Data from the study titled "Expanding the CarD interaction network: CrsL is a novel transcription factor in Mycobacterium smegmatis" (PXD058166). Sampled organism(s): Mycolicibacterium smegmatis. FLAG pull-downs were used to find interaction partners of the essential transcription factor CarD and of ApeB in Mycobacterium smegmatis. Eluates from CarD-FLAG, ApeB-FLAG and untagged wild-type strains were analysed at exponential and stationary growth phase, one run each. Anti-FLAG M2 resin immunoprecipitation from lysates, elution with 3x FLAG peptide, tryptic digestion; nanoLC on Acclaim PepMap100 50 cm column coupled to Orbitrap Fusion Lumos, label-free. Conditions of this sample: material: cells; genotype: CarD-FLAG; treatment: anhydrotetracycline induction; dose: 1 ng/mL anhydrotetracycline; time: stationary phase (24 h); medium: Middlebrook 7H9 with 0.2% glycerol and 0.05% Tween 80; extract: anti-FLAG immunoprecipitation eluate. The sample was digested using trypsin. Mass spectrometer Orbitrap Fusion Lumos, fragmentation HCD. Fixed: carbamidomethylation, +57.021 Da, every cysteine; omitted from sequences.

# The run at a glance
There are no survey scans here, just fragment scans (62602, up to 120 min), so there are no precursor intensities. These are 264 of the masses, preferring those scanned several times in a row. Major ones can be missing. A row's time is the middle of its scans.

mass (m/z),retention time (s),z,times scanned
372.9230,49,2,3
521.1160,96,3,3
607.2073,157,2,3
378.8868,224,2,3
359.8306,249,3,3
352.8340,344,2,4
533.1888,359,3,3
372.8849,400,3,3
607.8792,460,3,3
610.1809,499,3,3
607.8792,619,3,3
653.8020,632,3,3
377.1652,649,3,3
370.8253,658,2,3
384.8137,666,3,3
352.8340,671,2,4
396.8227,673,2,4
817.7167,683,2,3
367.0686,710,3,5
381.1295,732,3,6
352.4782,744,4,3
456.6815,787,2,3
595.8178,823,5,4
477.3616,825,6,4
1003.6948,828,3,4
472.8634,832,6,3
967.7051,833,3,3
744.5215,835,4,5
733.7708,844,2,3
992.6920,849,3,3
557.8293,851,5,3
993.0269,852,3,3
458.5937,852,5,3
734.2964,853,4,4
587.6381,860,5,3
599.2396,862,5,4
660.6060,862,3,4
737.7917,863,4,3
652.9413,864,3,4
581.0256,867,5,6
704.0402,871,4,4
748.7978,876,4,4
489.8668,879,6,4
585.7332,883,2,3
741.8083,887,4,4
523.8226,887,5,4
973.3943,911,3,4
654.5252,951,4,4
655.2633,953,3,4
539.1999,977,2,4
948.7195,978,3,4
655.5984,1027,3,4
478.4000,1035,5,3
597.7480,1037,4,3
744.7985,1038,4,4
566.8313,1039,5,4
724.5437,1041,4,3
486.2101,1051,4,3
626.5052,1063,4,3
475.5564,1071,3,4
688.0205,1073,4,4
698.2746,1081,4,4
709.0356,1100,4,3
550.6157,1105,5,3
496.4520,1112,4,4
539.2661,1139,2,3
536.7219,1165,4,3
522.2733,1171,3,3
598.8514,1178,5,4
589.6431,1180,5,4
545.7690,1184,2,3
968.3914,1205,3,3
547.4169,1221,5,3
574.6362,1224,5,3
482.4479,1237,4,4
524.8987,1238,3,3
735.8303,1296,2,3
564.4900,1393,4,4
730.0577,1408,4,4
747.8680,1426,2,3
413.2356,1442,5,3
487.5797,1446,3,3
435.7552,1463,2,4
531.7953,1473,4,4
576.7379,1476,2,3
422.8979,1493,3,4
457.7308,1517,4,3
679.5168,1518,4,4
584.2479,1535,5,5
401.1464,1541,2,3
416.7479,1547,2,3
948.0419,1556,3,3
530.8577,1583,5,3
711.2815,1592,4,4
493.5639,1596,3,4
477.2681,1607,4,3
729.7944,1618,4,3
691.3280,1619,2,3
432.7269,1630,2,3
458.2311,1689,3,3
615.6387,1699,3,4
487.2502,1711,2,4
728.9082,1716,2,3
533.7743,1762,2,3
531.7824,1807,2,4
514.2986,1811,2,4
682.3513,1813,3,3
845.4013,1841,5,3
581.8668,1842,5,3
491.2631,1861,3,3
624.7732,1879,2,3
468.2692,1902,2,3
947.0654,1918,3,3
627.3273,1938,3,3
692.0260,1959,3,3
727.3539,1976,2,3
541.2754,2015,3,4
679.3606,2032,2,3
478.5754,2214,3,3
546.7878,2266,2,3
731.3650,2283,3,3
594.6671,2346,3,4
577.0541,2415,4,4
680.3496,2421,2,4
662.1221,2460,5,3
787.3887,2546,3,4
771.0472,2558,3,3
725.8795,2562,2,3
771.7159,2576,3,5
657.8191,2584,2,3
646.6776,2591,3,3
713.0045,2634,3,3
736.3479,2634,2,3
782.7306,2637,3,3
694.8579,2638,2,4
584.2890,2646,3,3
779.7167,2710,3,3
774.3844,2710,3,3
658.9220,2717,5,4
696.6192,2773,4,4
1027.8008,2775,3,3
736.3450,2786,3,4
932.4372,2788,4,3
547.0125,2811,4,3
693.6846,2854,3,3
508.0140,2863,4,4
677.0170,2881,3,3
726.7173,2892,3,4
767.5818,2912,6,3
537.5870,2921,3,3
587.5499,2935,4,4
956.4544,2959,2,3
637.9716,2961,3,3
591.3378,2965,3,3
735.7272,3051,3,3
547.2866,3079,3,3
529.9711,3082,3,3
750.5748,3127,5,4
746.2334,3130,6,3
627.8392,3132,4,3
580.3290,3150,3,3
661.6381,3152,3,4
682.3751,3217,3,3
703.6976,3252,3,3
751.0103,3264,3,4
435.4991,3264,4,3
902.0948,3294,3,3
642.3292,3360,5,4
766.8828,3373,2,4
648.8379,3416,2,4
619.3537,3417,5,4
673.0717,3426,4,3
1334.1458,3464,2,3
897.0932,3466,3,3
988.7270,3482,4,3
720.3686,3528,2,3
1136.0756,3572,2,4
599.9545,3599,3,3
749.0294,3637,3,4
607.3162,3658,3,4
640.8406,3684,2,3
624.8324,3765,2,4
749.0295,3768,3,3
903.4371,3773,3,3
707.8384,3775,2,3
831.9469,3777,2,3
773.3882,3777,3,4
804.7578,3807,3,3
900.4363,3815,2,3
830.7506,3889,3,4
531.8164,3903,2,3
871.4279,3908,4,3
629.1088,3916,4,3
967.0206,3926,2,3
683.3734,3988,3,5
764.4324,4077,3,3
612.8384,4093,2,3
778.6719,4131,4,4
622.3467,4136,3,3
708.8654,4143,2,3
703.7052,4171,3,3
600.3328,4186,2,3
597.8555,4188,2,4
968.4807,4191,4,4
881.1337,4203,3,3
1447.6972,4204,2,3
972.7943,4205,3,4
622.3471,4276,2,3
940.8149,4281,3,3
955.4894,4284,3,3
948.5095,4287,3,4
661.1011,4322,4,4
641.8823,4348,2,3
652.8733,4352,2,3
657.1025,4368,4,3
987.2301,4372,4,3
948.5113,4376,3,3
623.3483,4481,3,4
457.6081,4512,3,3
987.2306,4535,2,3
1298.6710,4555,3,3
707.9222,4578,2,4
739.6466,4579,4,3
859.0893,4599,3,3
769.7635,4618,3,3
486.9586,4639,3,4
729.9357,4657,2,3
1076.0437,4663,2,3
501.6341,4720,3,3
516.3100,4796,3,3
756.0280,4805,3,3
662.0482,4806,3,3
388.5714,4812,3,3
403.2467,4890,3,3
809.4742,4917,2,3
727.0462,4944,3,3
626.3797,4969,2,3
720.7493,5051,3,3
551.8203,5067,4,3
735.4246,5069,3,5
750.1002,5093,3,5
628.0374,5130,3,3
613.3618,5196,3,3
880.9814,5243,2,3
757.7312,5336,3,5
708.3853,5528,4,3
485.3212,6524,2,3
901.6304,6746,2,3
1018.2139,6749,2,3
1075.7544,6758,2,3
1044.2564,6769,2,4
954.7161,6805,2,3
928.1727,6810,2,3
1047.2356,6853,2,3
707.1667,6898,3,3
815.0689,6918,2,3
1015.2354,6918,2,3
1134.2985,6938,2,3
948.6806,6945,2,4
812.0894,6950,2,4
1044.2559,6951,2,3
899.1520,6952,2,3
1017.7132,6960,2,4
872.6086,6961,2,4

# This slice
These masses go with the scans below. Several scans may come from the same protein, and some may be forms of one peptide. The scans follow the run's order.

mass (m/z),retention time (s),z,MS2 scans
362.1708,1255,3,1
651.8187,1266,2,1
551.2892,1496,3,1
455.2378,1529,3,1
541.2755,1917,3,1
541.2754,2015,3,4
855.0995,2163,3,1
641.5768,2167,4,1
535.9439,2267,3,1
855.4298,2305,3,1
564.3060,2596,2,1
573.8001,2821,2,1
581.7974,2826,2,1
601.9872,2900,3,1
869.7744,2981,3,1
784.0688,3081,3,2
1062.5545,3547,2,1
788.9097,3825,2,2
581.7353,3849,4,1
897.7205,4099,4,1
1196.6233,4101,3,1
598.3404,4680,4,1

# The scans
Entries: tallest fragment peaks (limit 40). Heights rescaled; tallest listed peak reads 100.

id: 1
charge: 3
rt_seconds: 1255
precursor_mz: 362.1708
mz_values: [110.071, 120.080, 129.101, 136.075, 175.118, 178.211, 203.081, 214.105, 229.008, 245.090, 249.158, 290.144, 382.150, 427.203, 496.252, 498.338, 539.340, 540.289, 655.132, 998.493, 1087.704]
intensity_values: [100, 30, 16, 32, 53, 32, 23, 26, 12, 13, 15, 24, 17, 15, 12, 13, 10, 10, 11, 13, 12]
Match: unidentified

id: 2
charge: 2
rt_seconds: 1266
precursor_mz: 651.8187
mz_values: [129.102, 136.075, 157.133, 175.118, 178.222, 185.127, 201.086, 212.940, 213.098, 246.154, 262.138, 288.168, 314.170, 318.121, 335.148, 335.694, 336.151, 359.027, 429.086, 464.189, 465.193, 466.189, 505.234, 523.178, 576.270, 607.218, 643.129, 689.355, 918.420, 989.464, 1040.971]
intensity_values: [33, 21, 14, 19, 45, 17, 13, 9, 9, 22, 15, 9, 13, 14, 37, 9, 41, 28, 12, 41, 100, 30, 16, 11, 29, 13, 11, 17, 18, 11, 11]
Match: LAEANDLASGDAR, high
Source protein: NUDIX hydrolase (MSMEI_2862, I7G7W3)
Fragment ions:
157.133,a2
175.118,y1
185.127,b2
246.154,y2
314.170,b3
505.234,y5
576.270,y6
689.355,y7
918.420,y9
989.464,y10

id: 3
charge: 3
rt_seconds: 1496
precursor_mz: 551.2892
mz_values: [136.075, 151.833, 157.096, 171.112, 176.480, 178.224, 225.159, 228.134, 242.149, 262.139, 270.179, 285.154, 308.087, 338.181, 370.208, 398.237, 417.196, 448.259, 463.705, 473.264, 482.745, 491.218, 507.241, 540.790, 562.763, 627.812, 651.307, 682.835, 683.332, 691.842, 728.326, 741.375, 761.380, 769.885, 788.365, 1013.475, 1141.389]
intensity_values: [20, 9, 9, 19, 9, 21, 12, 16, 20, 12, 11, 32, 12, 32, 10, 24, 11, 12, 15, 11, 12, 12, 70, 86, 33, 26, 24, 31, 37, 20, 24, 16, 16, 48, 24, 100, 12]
Match: IGVQLQPQHSPEYR, high
Source protein: Coenzyme F420-dependent N5 N10-methylene tetrahydromethanopterin reductase-like protein (MSMEI_6722, I7FVZ5)
Fragment ions:
136.075,imm. Y
157.096,internal GV
171.112,b2
228.134,internal VQ
242.149,internal QL
270.179,b3
285.154,internal GVQ
338.181,y2
370.208,internal QLQ
398.237,b4
507.241,y8²⁺
627.812,y10²⁺
651.307,y5
682.835,y11-H2O²⁺
683.332,y11-NH3²⁺
691.842,y11²⁺
741.375,y12²⁺
769.885,y13²⁺
788.365,y6
1013.475,y8

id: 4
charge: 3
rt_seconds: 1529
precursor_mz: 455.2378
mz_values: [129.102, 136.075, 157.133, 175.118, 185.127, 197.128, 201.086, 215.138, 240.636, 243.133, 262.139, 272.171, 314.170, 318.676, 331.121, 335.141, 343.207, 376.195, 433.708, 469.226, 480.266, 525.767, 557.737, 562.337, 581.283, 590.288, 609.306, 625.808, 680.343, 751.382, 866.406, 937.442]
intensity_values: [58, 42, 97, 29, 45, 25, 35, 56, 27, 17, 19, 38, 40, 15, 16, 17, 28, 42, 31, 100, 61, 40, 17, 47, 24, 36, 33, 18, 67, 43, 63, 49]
Match: LAELADAAEHAPR, high
Source protein: NUDIX hydrolase (MSMEI_2862, I7G7W3)
Fragment ions:
157.133,a2
175.118,y1
185.127,b2
201.086,internal AE
215.138,internal EL-CO
240.636,y4²⁺
243.133,internal EL
272.171,y2
314.170,b3
343.207,y3
376.195,y7²⁺
433.708,y8²⁺
469.226,y9²⁺
480.266,y4
525.767,y10²⁺
581.283,y11-H2O²⁺
590.288,y11²⁺
609.306,y5
625.808,y12²⁺
680.343,y6
751.382,y7
866.406,y8
937.442,y9

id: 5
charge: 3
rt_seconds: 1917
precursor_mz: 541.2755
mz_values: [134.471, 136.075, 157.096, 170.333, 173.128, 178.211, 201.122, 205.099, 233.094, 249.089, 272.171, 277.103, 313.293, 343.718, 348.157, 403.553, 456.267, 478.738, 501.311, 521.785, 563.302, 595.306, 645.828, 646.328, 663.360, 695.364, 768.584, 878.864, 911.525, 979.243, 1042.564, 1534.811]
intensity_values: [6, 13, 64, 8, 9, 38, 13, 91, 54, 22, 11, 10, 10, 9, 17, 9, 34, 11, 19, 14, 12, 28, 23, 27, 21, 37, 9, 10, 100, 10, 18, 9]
Match: TMVTM(ox)MPEALTKPR, high
Source protein: Pre-mycofactocin synthase (mftD, A0QSB9)
Fragment ions:
173.128,internal VT-CO
201.122,internal VT
205.099,a2
233.094,b2
249.089,internal TM(ox)
272.171,y2
348.157,internal VTM(ox)
456.267,y8²⁺
501.311,y4
521.785,y9²⁺
563.302,y10-CH4SO²⁺
595.306,y10²⁺
645.828,y11²⁺
646.328,y11²⁺+i
663.360,y12-CH4SO²⁺
695.364,y12²⁺
911.525,y8
1042.564,y9

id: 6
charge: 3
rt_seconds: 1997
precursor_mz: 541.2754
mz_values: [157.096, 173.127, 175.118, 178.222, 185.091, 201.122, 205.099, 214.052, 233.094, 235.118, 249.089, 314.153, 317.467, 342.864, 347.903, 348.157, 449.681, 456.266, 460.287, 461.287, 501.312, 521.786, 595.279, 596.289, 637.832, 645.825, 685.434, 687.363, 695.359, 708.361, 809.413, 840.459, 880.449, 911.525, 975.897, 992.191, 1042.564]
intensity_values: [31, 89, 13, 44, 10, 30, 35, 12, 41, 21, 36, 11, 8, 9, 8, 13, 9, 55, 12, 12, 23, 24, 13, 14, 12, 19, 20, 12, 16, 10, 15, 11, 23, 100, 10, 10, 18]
Same precursor as scan 5. A modification may sit on another residue here, which would move the fragments between the two sites. Shared peaks include scan 5's y4, y8, y8²⁺, y9 and y9²⁺.
Match: TM(ox)VTMMPEALTKPR, low or TMVTM(ox)MPEALTKPR, very low
Same sequence; the site is what is uncertain.
Source protein: Pre-mycofactocin synthase (mftD, A0QSB9)
Fragment ions, assuming the first:
175.118,y1
185.091,b2-CH4SO
249.089,b2
348.157,b3
456.266,y8²⁺
501.312,y4
521.786,y9²⁺
637.832,y11²⁺
685.434,y6
687.363,y12²⁺
911.525,y8
1042.564,y9

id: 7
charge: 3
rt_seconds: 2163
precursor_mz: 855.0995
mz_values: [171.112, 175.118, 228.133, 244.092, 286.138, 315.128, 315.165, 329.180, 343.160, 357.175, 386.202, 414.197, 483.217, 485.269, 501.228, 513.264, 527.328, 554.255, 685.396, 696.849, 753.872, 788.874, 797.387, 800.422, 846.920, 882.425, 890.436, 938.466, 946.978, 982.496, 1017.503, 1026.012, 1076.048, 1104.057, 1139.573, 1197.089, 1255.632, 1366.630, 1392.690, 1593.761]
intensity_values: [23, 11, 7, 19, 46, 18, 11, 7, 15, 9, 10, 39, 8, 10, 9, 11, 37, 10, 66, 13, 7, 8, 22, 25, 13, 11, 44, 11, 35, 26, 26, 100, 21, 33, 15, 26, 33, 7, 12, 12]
Match: AVDAGVSAISVSNHGGNNLDGTPAAIR, high
Source protein: Pre-mycofactocin synthase (mftD, A0QSB9)
Fragment ions:
171.112,b2
175.118,y1
228.133,internal NL
244.092,internal DAG
286.138,b3
315.165,internal AGVS
329.180,a4
343.160,internal NLD
357.175,b4
386.202,a5
414.197,b5
485.269,a6
513.264,b6
527.328,y5
685.396,y7
696.849,y14²⁺
753.872,y15²⁺
788.874,y16-NH3²⁺
797.387,y16²⁺
800.422,y8
846.920,y17²⁺
882.425,b19²⁺
890.436,y18²⁺
938.466,y19-NH3²⁺
946.978,y19²⁺
982.496,y20²⁺
1017.503,y21-NH3²⁺
1026.012,y21²⁺
1104.057,y23²⁺
1139.573,y24²⁺
1197.089,y25²⁺
1255.632,y13
1392.690,y14
1593.761,y16

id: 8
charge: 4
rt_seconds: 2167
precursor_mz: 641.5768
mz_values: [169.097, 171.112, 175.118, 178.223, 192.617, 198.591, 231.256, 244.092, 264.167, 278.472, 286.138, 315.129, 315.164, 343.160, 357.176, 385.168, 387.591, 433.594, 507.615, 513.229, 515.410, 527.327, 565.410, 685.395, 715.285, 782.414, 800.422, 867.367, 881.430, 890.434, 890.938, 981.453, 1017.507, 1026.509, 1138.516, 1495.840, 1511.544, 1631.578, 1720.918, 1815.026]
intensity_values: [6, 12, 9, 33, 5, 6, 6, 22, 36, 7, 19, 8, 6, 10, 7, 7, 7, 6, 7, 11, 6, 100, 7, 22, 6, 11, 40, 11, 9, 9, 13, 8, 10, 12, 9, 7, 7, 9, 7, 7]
Same neutral mass as scan 7, at another charge and at about the same time. The peaks in common include scan 7's b2, b3, b4, y1, y5, y7, y8 and y18²⁺.
Match: AVDAGVSAISVSNHGGNNLDGTPAAIR, fairly high
Source protein: Pre-mycofactocin synthase (mftD, A0QSB9)
Fragment ions:
169.097,internal PA
171.112,b2
175.118,y1
244.092,internal DAG
264.167,y5²⁺
286.138,b3
315.164,internal AGVS
343.160,internal NLD
357.176,b4
527.327,y5
685.395,y7
782.414,y8-H2O
800.422,y8
881.430,y18-H2O²⁺
890.434,y18²⁺
890.938,y18²⁺+i
1017.507,y21-NH3²⁺

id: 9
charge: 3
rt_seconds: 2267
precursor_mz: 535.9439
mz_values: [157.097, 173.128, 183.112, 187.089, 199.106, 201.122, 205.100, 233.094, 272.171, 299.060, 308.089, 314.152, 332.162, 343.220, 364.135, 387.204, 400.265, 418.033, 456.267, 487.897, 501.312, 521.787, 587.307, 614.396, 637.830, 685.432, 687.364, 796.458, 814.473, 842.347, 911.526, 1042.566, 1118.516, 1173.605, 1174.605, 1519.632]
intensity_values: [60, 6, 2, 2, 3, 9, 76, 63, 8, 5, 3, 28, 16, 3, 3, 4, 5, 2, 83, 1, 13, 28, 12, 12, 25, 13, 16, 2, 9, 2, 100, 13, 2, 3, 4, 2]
Compared with scan 5, this peptide measures about 15.99 Da lighter. Recurring here: that scan's b2, y2, y4, y8, y8²⁺, y9 and y9²⁺. Shifted by that mass, divided by the ion's charge: scan 5's y10²⁺ to 587.307, y11²⁺ to 637.830, y12²⁺ to 687.364.
Match: TMVTMMPEALTKPR, high
Source protein: Pre-mycofactocin synthase (mftD, A0QSB9)
Fragment ions:
173.128,internal VT-CO
183.112,internal VT-H2O
201.122,internal VT
205.100,a2
233.094,b2
272.171,y2
314.152,b3-H2O
332.162,b3
343.220,y6²⁺
364.135,internal TMM
400.265,y3
456.267,y8²⁺
501.312,y4
521.787,y9²⁺
587.307,y10²⁺
614.396,y5
637.830,y11²⁺
685.432,y6
687.364,y12²⁺
796.458,y7-H2O
814.473,y7
911.526,y8
1042.566,y9
1173.605,y10
1174.605,y10+i

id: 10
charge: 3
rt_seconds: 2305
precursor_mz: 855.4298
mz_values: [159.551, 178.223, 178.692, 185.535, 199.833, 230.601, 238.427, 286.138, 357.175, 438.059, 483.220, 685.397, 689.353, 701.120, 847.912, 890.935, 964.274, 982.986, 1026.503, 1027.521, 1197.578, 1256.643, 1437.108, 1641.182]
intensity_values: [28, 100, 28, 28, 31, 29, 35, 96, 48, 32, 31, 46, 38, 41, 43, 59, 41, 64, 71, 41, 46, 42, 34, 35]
Match: AVDAGVSAISVSN(deam)HGGNNLDGTPAAIR, very low or AVDAGVSAISVSNHGGNN(deam)LDGTPAAIR, very low or AVDAGVSAISVSNHGGN(deam)NLDGTPAAIR, very low
Same sequence; the site is what is uncertain.
Source protein: Pre-mycofactocin synthase (mftD, A0QSB9)
Fragment ions, assuming the first:
286.138,b3
357.175,b4
685.397,y7
890.935,y18²⁺
982.986,y20²⁺
1026.503,y21²⁺
1197.578,y25²⁺

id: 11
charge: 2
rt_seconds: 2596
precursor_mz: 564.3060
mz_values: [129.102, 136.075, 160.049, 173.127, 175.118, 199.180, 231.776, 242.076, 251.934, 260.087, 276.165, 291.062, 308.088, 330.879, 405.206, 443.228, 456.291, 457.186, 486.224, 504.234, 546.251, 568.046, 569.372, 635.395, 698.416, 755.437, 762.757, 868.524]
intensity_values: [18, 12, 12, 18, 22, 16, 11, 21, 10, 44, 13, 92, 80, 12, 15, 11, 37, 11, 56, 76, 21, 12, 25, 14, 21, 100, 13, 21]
Match: DGSLGELPAIR, high
Source protein: NUDIX hydrolase (MSMEI_2862, I7G7W3)
Fragment ions:
175.118,y1
242.076,b3-H2O
260.087,b3
456.291,y4
569.372,y5
698.416,y6
755.437,y7
868.524,y8

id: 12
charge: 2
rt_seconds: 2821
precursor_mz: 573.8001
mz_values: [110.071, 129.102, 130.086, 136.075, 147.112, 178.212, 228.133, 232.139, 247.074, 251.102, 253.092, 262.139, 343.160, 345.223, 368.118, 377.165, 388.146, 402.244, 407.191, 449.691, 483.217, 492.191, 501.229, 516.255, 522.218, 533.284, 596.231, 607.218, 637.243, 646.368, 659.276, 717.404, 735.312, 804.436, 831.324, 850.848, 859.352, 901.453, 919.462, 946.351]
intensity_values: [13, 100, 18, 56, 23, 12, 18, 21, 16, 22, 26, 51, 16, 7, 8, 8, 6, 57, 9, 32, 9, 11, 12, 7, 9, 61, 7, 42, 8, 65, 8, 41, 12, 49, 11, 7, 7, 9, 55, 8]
Match: GGIDSALMGLGR, high
Source protein: Pre-mycofactocin synthase (mftD, A0QSB9)
Fragment ions:
228.133,b3
232.139,y2
343.160,b4
345.223,y3
402.244,y4
483.217,b6-H2O
501.229,b6
516.255,y5-NH3
533.284,y5
646.368,y6
717.404,y7
804.436,y8
901.453,y9-H2O
919.462,y9

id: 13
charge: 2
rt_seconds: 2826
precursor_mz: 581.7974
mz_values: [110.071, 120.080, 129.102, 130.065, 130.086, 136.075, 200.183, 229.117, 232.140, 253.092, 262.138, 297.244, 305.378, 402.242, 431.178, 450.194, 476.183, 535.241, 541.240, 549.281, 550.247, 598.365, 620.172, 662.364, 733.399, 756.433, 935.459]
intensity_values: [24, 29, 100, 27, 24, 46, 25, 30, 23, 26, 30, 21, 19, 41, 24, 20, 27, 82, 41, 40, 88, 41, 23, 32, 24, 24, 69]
Against scan 12, the neutral mass is about 15.99 Da heavier. Recurring here: that scan's y2 and y4. Moved by the same mass: scan 12's y5 to 549.281, y6 to 662.364, y7 to 733.399, y9 to 935.459.
Match: GGIDSALM(ox)GLGR, high
Source protein: Pre-mycofactocin synthase (mftD, A0QSB9)
Fragment ions:
232.140,y2
402.242,y4
549.281,y5
598.365,y6-CH4SO
662.364,y6
733.399,y7
756.433,y8-CH4SO
935.459,y9

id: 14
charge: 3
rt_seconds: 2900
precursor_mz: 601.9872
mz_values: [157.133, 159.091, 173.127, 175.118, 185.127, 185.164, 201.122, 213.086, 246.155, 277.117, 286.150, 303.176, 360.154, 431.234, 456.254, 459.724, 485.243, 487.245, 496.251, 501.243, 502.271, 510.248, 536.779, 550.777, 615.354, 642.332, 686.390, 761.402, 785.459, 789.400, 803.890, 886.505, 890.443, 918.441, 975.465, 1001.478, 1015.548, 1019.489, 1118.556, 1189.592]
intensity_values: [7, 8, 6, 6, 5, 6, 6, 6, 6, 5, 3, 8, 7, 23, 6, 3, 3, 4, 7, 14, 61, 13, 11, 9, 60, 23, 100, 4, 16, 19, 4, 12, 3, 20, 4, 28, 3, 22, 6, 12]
Match: ARDIWFETVAIAQQR, high
Source protein: Pre-mycofactocin synthase (mftD, A0QSB9)
Fragment ions:
157.133,internal AI-CO
159.091,imm. W
173.127,internal TV-CO
175.118,y1
185.127,internal AI
201.122,internal TV
277.117,internal FE
286.150,y2-NH3
303.176,y2
431.234,y3
456.254,b4
459.724,b7²⁺
485.243,y4-NH3
501.243,b8-H2O²⁺
502.271,y4
510.248,b8²⁺
550.777,b9-H2O²⁺
615.354,y5
642.332,b5
686.390,y6
761.402,a6
785.459,y7
789.400,b6
886.505,y8
890.443,a7
918.441,b7
1001.478,b8-H2O
1015.548,y9
1019.489,b8
1118.556,b9
1189.592,b10

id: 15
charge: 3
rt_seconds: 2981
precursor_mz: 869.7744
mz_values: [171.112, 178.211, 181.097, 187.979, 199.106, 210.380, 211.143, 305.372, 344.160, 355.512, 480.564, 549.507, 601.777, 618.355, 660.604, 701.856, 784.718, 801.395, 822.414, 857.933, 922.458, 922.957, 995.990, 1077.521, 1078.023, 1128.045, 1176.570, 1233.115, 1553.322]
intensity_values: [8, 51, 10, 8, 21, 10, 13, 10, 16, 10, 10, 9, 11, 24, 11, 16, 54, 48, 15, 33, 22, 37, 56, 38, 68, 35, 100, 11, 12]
Match: AALPTYFEIAERPEAQSDVGSLSR, fairly high
Source protein: NUDIX hydrolase (MSMEI_2862, I7G7W3)
Fragment ions:
171.112,internal PT-CO
181.097,internal PT-H2O
199.106,internal PT
211.143,internal LP
618.355,y6
784.718,y21³⁺
801.395,y15²⁺
822.414,y22³⁺
857.933,y16²⁺
922.458,y17²⁺
922.957,y17²⁺+i
995.990,y18²⁺
1077.521,y19²⁺
1078.023,y19²⁺+i
1128.045,y20²⁺
1176.570,y21²⁺
1233.115,y22²⁺

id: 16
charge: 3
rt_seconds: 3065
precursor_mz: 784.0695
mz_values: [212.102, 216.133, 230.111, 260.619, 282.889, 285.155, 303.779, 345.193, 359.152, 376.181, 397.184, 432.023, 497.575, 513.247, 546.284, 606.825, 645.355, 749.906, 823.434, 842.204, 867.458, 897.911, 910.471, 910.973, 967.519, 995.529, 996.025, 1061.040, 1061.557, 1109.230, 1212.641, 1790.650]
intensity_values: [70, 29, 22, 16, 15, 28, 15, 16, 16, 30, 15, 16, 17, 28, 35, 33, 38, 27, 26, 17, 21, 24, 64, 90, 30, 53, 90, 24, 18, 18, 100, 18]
Match: GTAMGLSSFASKPIEEVVAVNDK, fairly high
Source protein: Pre-mycofactocin synthase (mftD, A0QSB9)
Fragment ions:
212.102,b3-H2O
216.133,internal SK
230.111,b3
285.155,internal AVN
359.152,y3-NH3
376.181,y3
513.247,b6-H2O
546.284,y5
606.825,y11²⁺
645.355,y6
749.906,y14²⁺
823.434,y15²⁺
910.471,y17²⁺
910.973,y17²⁺+i
995.529,y19²⁺
996.025,y19²⁺+i
1061.040,y20²⁺
1212.641,y11

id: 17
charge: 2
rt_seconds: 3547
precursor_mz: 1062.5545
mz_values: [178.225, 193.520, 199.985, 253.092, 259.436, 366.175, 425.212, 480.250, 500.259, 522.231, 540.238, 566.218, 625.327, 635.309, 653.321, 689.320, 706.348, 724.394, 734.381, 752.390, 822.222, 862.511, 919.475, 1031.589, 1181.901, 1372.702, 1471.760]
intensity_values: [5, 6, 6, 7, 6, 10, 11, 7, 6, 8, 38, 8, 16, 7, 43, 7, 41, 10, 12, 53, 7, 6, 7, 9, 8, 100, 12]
Match: SSIHDLVPEDILVPEGFTR, fairly high
Source protein: Pre-mycofactocin synthase (mftD, A0QSB9)
Fragment ions:
253.092,internal HD
366.175,internal IHD
425.212,b4
480.250,y4
522.231,b5-H2O
540.238,b5
625.327,a6
635.309,b6-H2O
653.321,b6
689.320,y6-NH3
706.348,y6
724.394,a7
734.381,b7-H2O
752.390,b7
1031.589,y9
1372.702,y12
1471.760,y13

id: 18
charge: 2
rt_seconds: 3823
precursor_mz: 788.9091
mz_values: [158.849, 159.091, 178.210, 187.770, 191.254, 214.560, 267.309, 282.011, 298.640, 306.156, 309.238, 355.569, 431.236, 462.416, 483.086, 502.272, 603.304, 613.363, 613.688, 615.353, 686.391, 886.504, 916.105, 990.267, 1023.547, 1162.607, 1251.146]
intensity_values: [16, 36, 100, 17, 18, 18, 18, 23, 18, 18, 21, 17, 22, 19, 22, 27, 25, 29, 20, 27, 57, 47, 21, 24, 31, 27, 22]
Against scan 14, this peptide measures about 227.14 Da lighter. The peaks in common include that scan's y3, y4, y5, y6 and y8.
Match: DIWFETVAIAQQR, high
Source protein: Pre-mycofactocin synthase (mftD, A0QSB9)
Fragment ions:
159.091,imm. W
431.236,y3
502.272,y4
615.353,y5
686.391,y6
886.504,y8
1162.607,y10

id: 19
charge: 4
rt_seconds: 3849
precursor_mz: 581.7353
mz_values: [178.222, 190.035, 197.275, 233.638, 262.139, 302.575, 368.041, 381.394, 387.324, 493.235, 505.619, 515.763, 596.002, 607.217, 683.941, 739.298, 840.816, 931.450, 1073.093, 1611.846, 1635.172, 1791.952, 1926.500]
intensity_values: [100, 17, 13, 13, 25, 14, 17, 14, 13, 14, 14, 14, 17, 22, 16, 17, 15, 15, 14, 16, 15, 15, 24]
Match: no confident match

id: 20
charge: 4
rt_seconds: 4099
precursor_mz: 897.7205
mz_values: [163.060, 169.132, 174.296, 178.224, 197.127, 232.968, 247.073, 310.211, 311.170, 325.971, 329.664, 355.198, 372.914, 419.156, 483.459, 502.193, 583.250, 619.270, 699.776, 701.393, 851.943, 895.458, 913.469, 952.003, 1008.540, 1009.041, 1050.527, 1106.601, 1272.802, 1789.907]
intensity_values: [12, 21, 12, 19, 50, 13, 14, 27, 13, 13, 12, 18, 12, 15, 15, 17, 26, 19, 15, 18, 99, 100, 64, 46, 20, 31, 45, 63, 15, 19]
Match: DMATTVMGQQISLPVIISPTGVQAVHPDGEVAVAR, fairly high
Source protein: Pre-mycofactocin synthase (mftD, A0QSB9)
Fragment ions:
169.132,internal PV-CO
197.127,internal PV
247.073,b2
310.211,internal LPV
355.198,internal PTGV
419.156,b4
502.193,b5-H2O
619.270,b6
701.393,y7
851.943,y17²⁺
895.458,y18²⁺
913.469,y9
952.003,y19²⁺
1008.540,y20²⁺
1009.041,y20²⁺+i
1050.527,y10
1106.601,y22²⁺
1789.907,y18

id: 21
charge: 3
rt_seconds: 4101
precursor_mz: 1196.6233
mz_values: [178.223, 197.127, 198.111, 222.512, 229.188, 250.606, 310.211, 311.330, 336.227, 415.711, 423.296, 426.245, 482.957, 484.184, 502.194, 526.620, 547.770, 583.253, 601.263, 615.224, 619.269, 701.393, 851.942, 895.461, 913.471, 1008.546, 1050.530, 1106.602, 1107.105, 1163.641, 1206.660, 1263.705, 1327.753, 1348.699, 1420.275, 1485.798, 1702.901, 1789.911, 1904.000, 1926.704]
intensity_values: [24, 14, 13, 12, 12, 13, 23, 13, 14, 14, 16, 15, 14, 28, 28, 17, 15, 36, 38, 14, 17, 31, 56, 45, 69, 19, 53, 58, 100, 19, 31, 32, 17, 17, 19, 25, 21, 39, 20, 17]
Same neutral mass as scan 20, in a different charge state and at about the same time. The peaks in common include that scan's y7, y9, y10, y17²⁺, y18, y18²⁺, y20²⁺ and y22²⁺.
Match: DMATTVMGQQISLPVIISPTGVQAVHPDGEVAVAR, fairly high
Source protein: Pre-mycofactocin synthase (mftD, A0QSB9)
Fragment ions:
197.127,internal PV
310.211,internal LPV
423.296,internal LPVI
502.194,b5-H2O
601.263,b6-H2O
619.269,b6
701.393,y7
851.942,y17²⁺
895.461,y18²⁺
913.471,y9
1008.546,y20²⁺
1050.530,y10
1106.602,y22²⁺
1107.105,y22²⁺+i
1206.660,y24²⁺
1348.699,y13
1702.901,y17
1789.911,y18

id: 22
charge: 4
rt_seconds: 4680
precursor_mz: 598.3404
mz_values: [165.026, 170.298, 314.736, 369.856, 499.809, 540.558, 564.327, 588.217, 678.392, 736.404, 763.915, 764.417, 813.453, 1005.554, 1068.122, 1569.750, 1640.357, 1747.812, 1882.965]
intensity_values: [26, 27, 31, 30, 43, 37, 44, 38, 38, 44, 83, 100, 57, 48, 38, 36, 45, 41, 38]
Match: ALPVIAEAVGDQVEVLLDGGIRR, low
Source protein: Pre-mycofactocin synthase (mftD, A0QSB9), if the peptide is right
Fragment ions:
499.809,y9²⁺
564.327,y10²⁺
763.915,y14²⁺
764.417,y14²⁺+i
813.453,y15²⁺
1005.554,y19²⁺

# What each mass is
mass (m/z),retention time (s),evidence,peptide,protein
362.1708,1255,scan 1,no label,-
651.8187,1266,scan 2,LAEANDLASGDAR,NUDIX hydrolase (I7G7W3)
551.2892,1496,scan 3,IGVQLQPQHSPEYR,Coenzyme F420-dependent N5 N10-methylene tetrahydromethanopterin reductase-like protein (I7FVZ5)
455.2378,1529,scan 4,LAELADAAEHAPR,NUDIX hydrolase (I7G7W3)
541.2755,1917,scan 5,TMVTM(ox)MPEALTKPR,mftD
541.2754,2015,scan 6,TM(ox)VTMMPEALTKPR (site uncertain),mftD
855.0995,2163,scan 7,AVDAGVSAISVSNHGGNNLDGTPAAIR,mftD
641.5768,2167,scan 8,AVDAGVSAISVSNHGGNNLDGTPAAIR,mftD
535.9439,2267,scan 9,TMVTMMPEALTKPR,mftD
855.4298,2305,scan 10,AVDAGVSAISVSN(deam)HGGNNLDGTPAAIR (site uncertain),mftD
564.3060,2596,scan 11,DGSLGELPAIR,NUDIX hydrolase (I7G7W3)
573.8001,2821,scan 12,GGIDSALMGLGR,mftD
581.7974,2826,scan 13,GGIDSALM(ox)GLGR,mftD
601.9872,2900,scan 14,ARDIWFETVAIAQQR,mftD
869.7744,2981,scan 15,AALPTYFEIAERPEAQSDVGSLSR,NUDIX hydrolase (I7G7W3)
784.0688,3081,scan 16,GTAMGLSSFASKPIEEVVAVNDK,mftD
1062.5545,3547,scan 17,SSIHDLVPEDILVPEGFTR,mftD
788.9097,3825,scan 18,DIWFETVAIAQQR,mftD
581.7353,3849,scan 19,no label,-
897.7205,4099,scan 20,DMATTVMGQQISLPVIISPTGVQAVHPDGEVAVAR,mftD
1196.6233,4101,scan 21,DMATTVMGQQISLPVIISPTGVQAVHPDGEVAVAR,mftD
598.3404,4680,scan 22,ALPVIAEAVGDQVEVLLDGGIRR (uncertain),"mftD, if the peptide is right"

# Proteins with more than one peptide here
- Scans 2, 4, 11 and 15: 4 peptides of NUDIX hydrolase (MSMEI_2862, I7G7W3). These scans cover residues 73-85, 154-177, 324-336 and 341-351 of its 351 residues.
- Scans 5, 6, 7, 8, 9, 10, 12, 13, 14, 16, 17, 18, 20 and 21: 8 peptides of Pre-mycofactocin synthase (mftD, A0QSB9). These scans cover residues 4-18, 65-99, 105-127, 183-196, 268-294 and 359-389 of its 399 residues. Scan 22 may belong here too.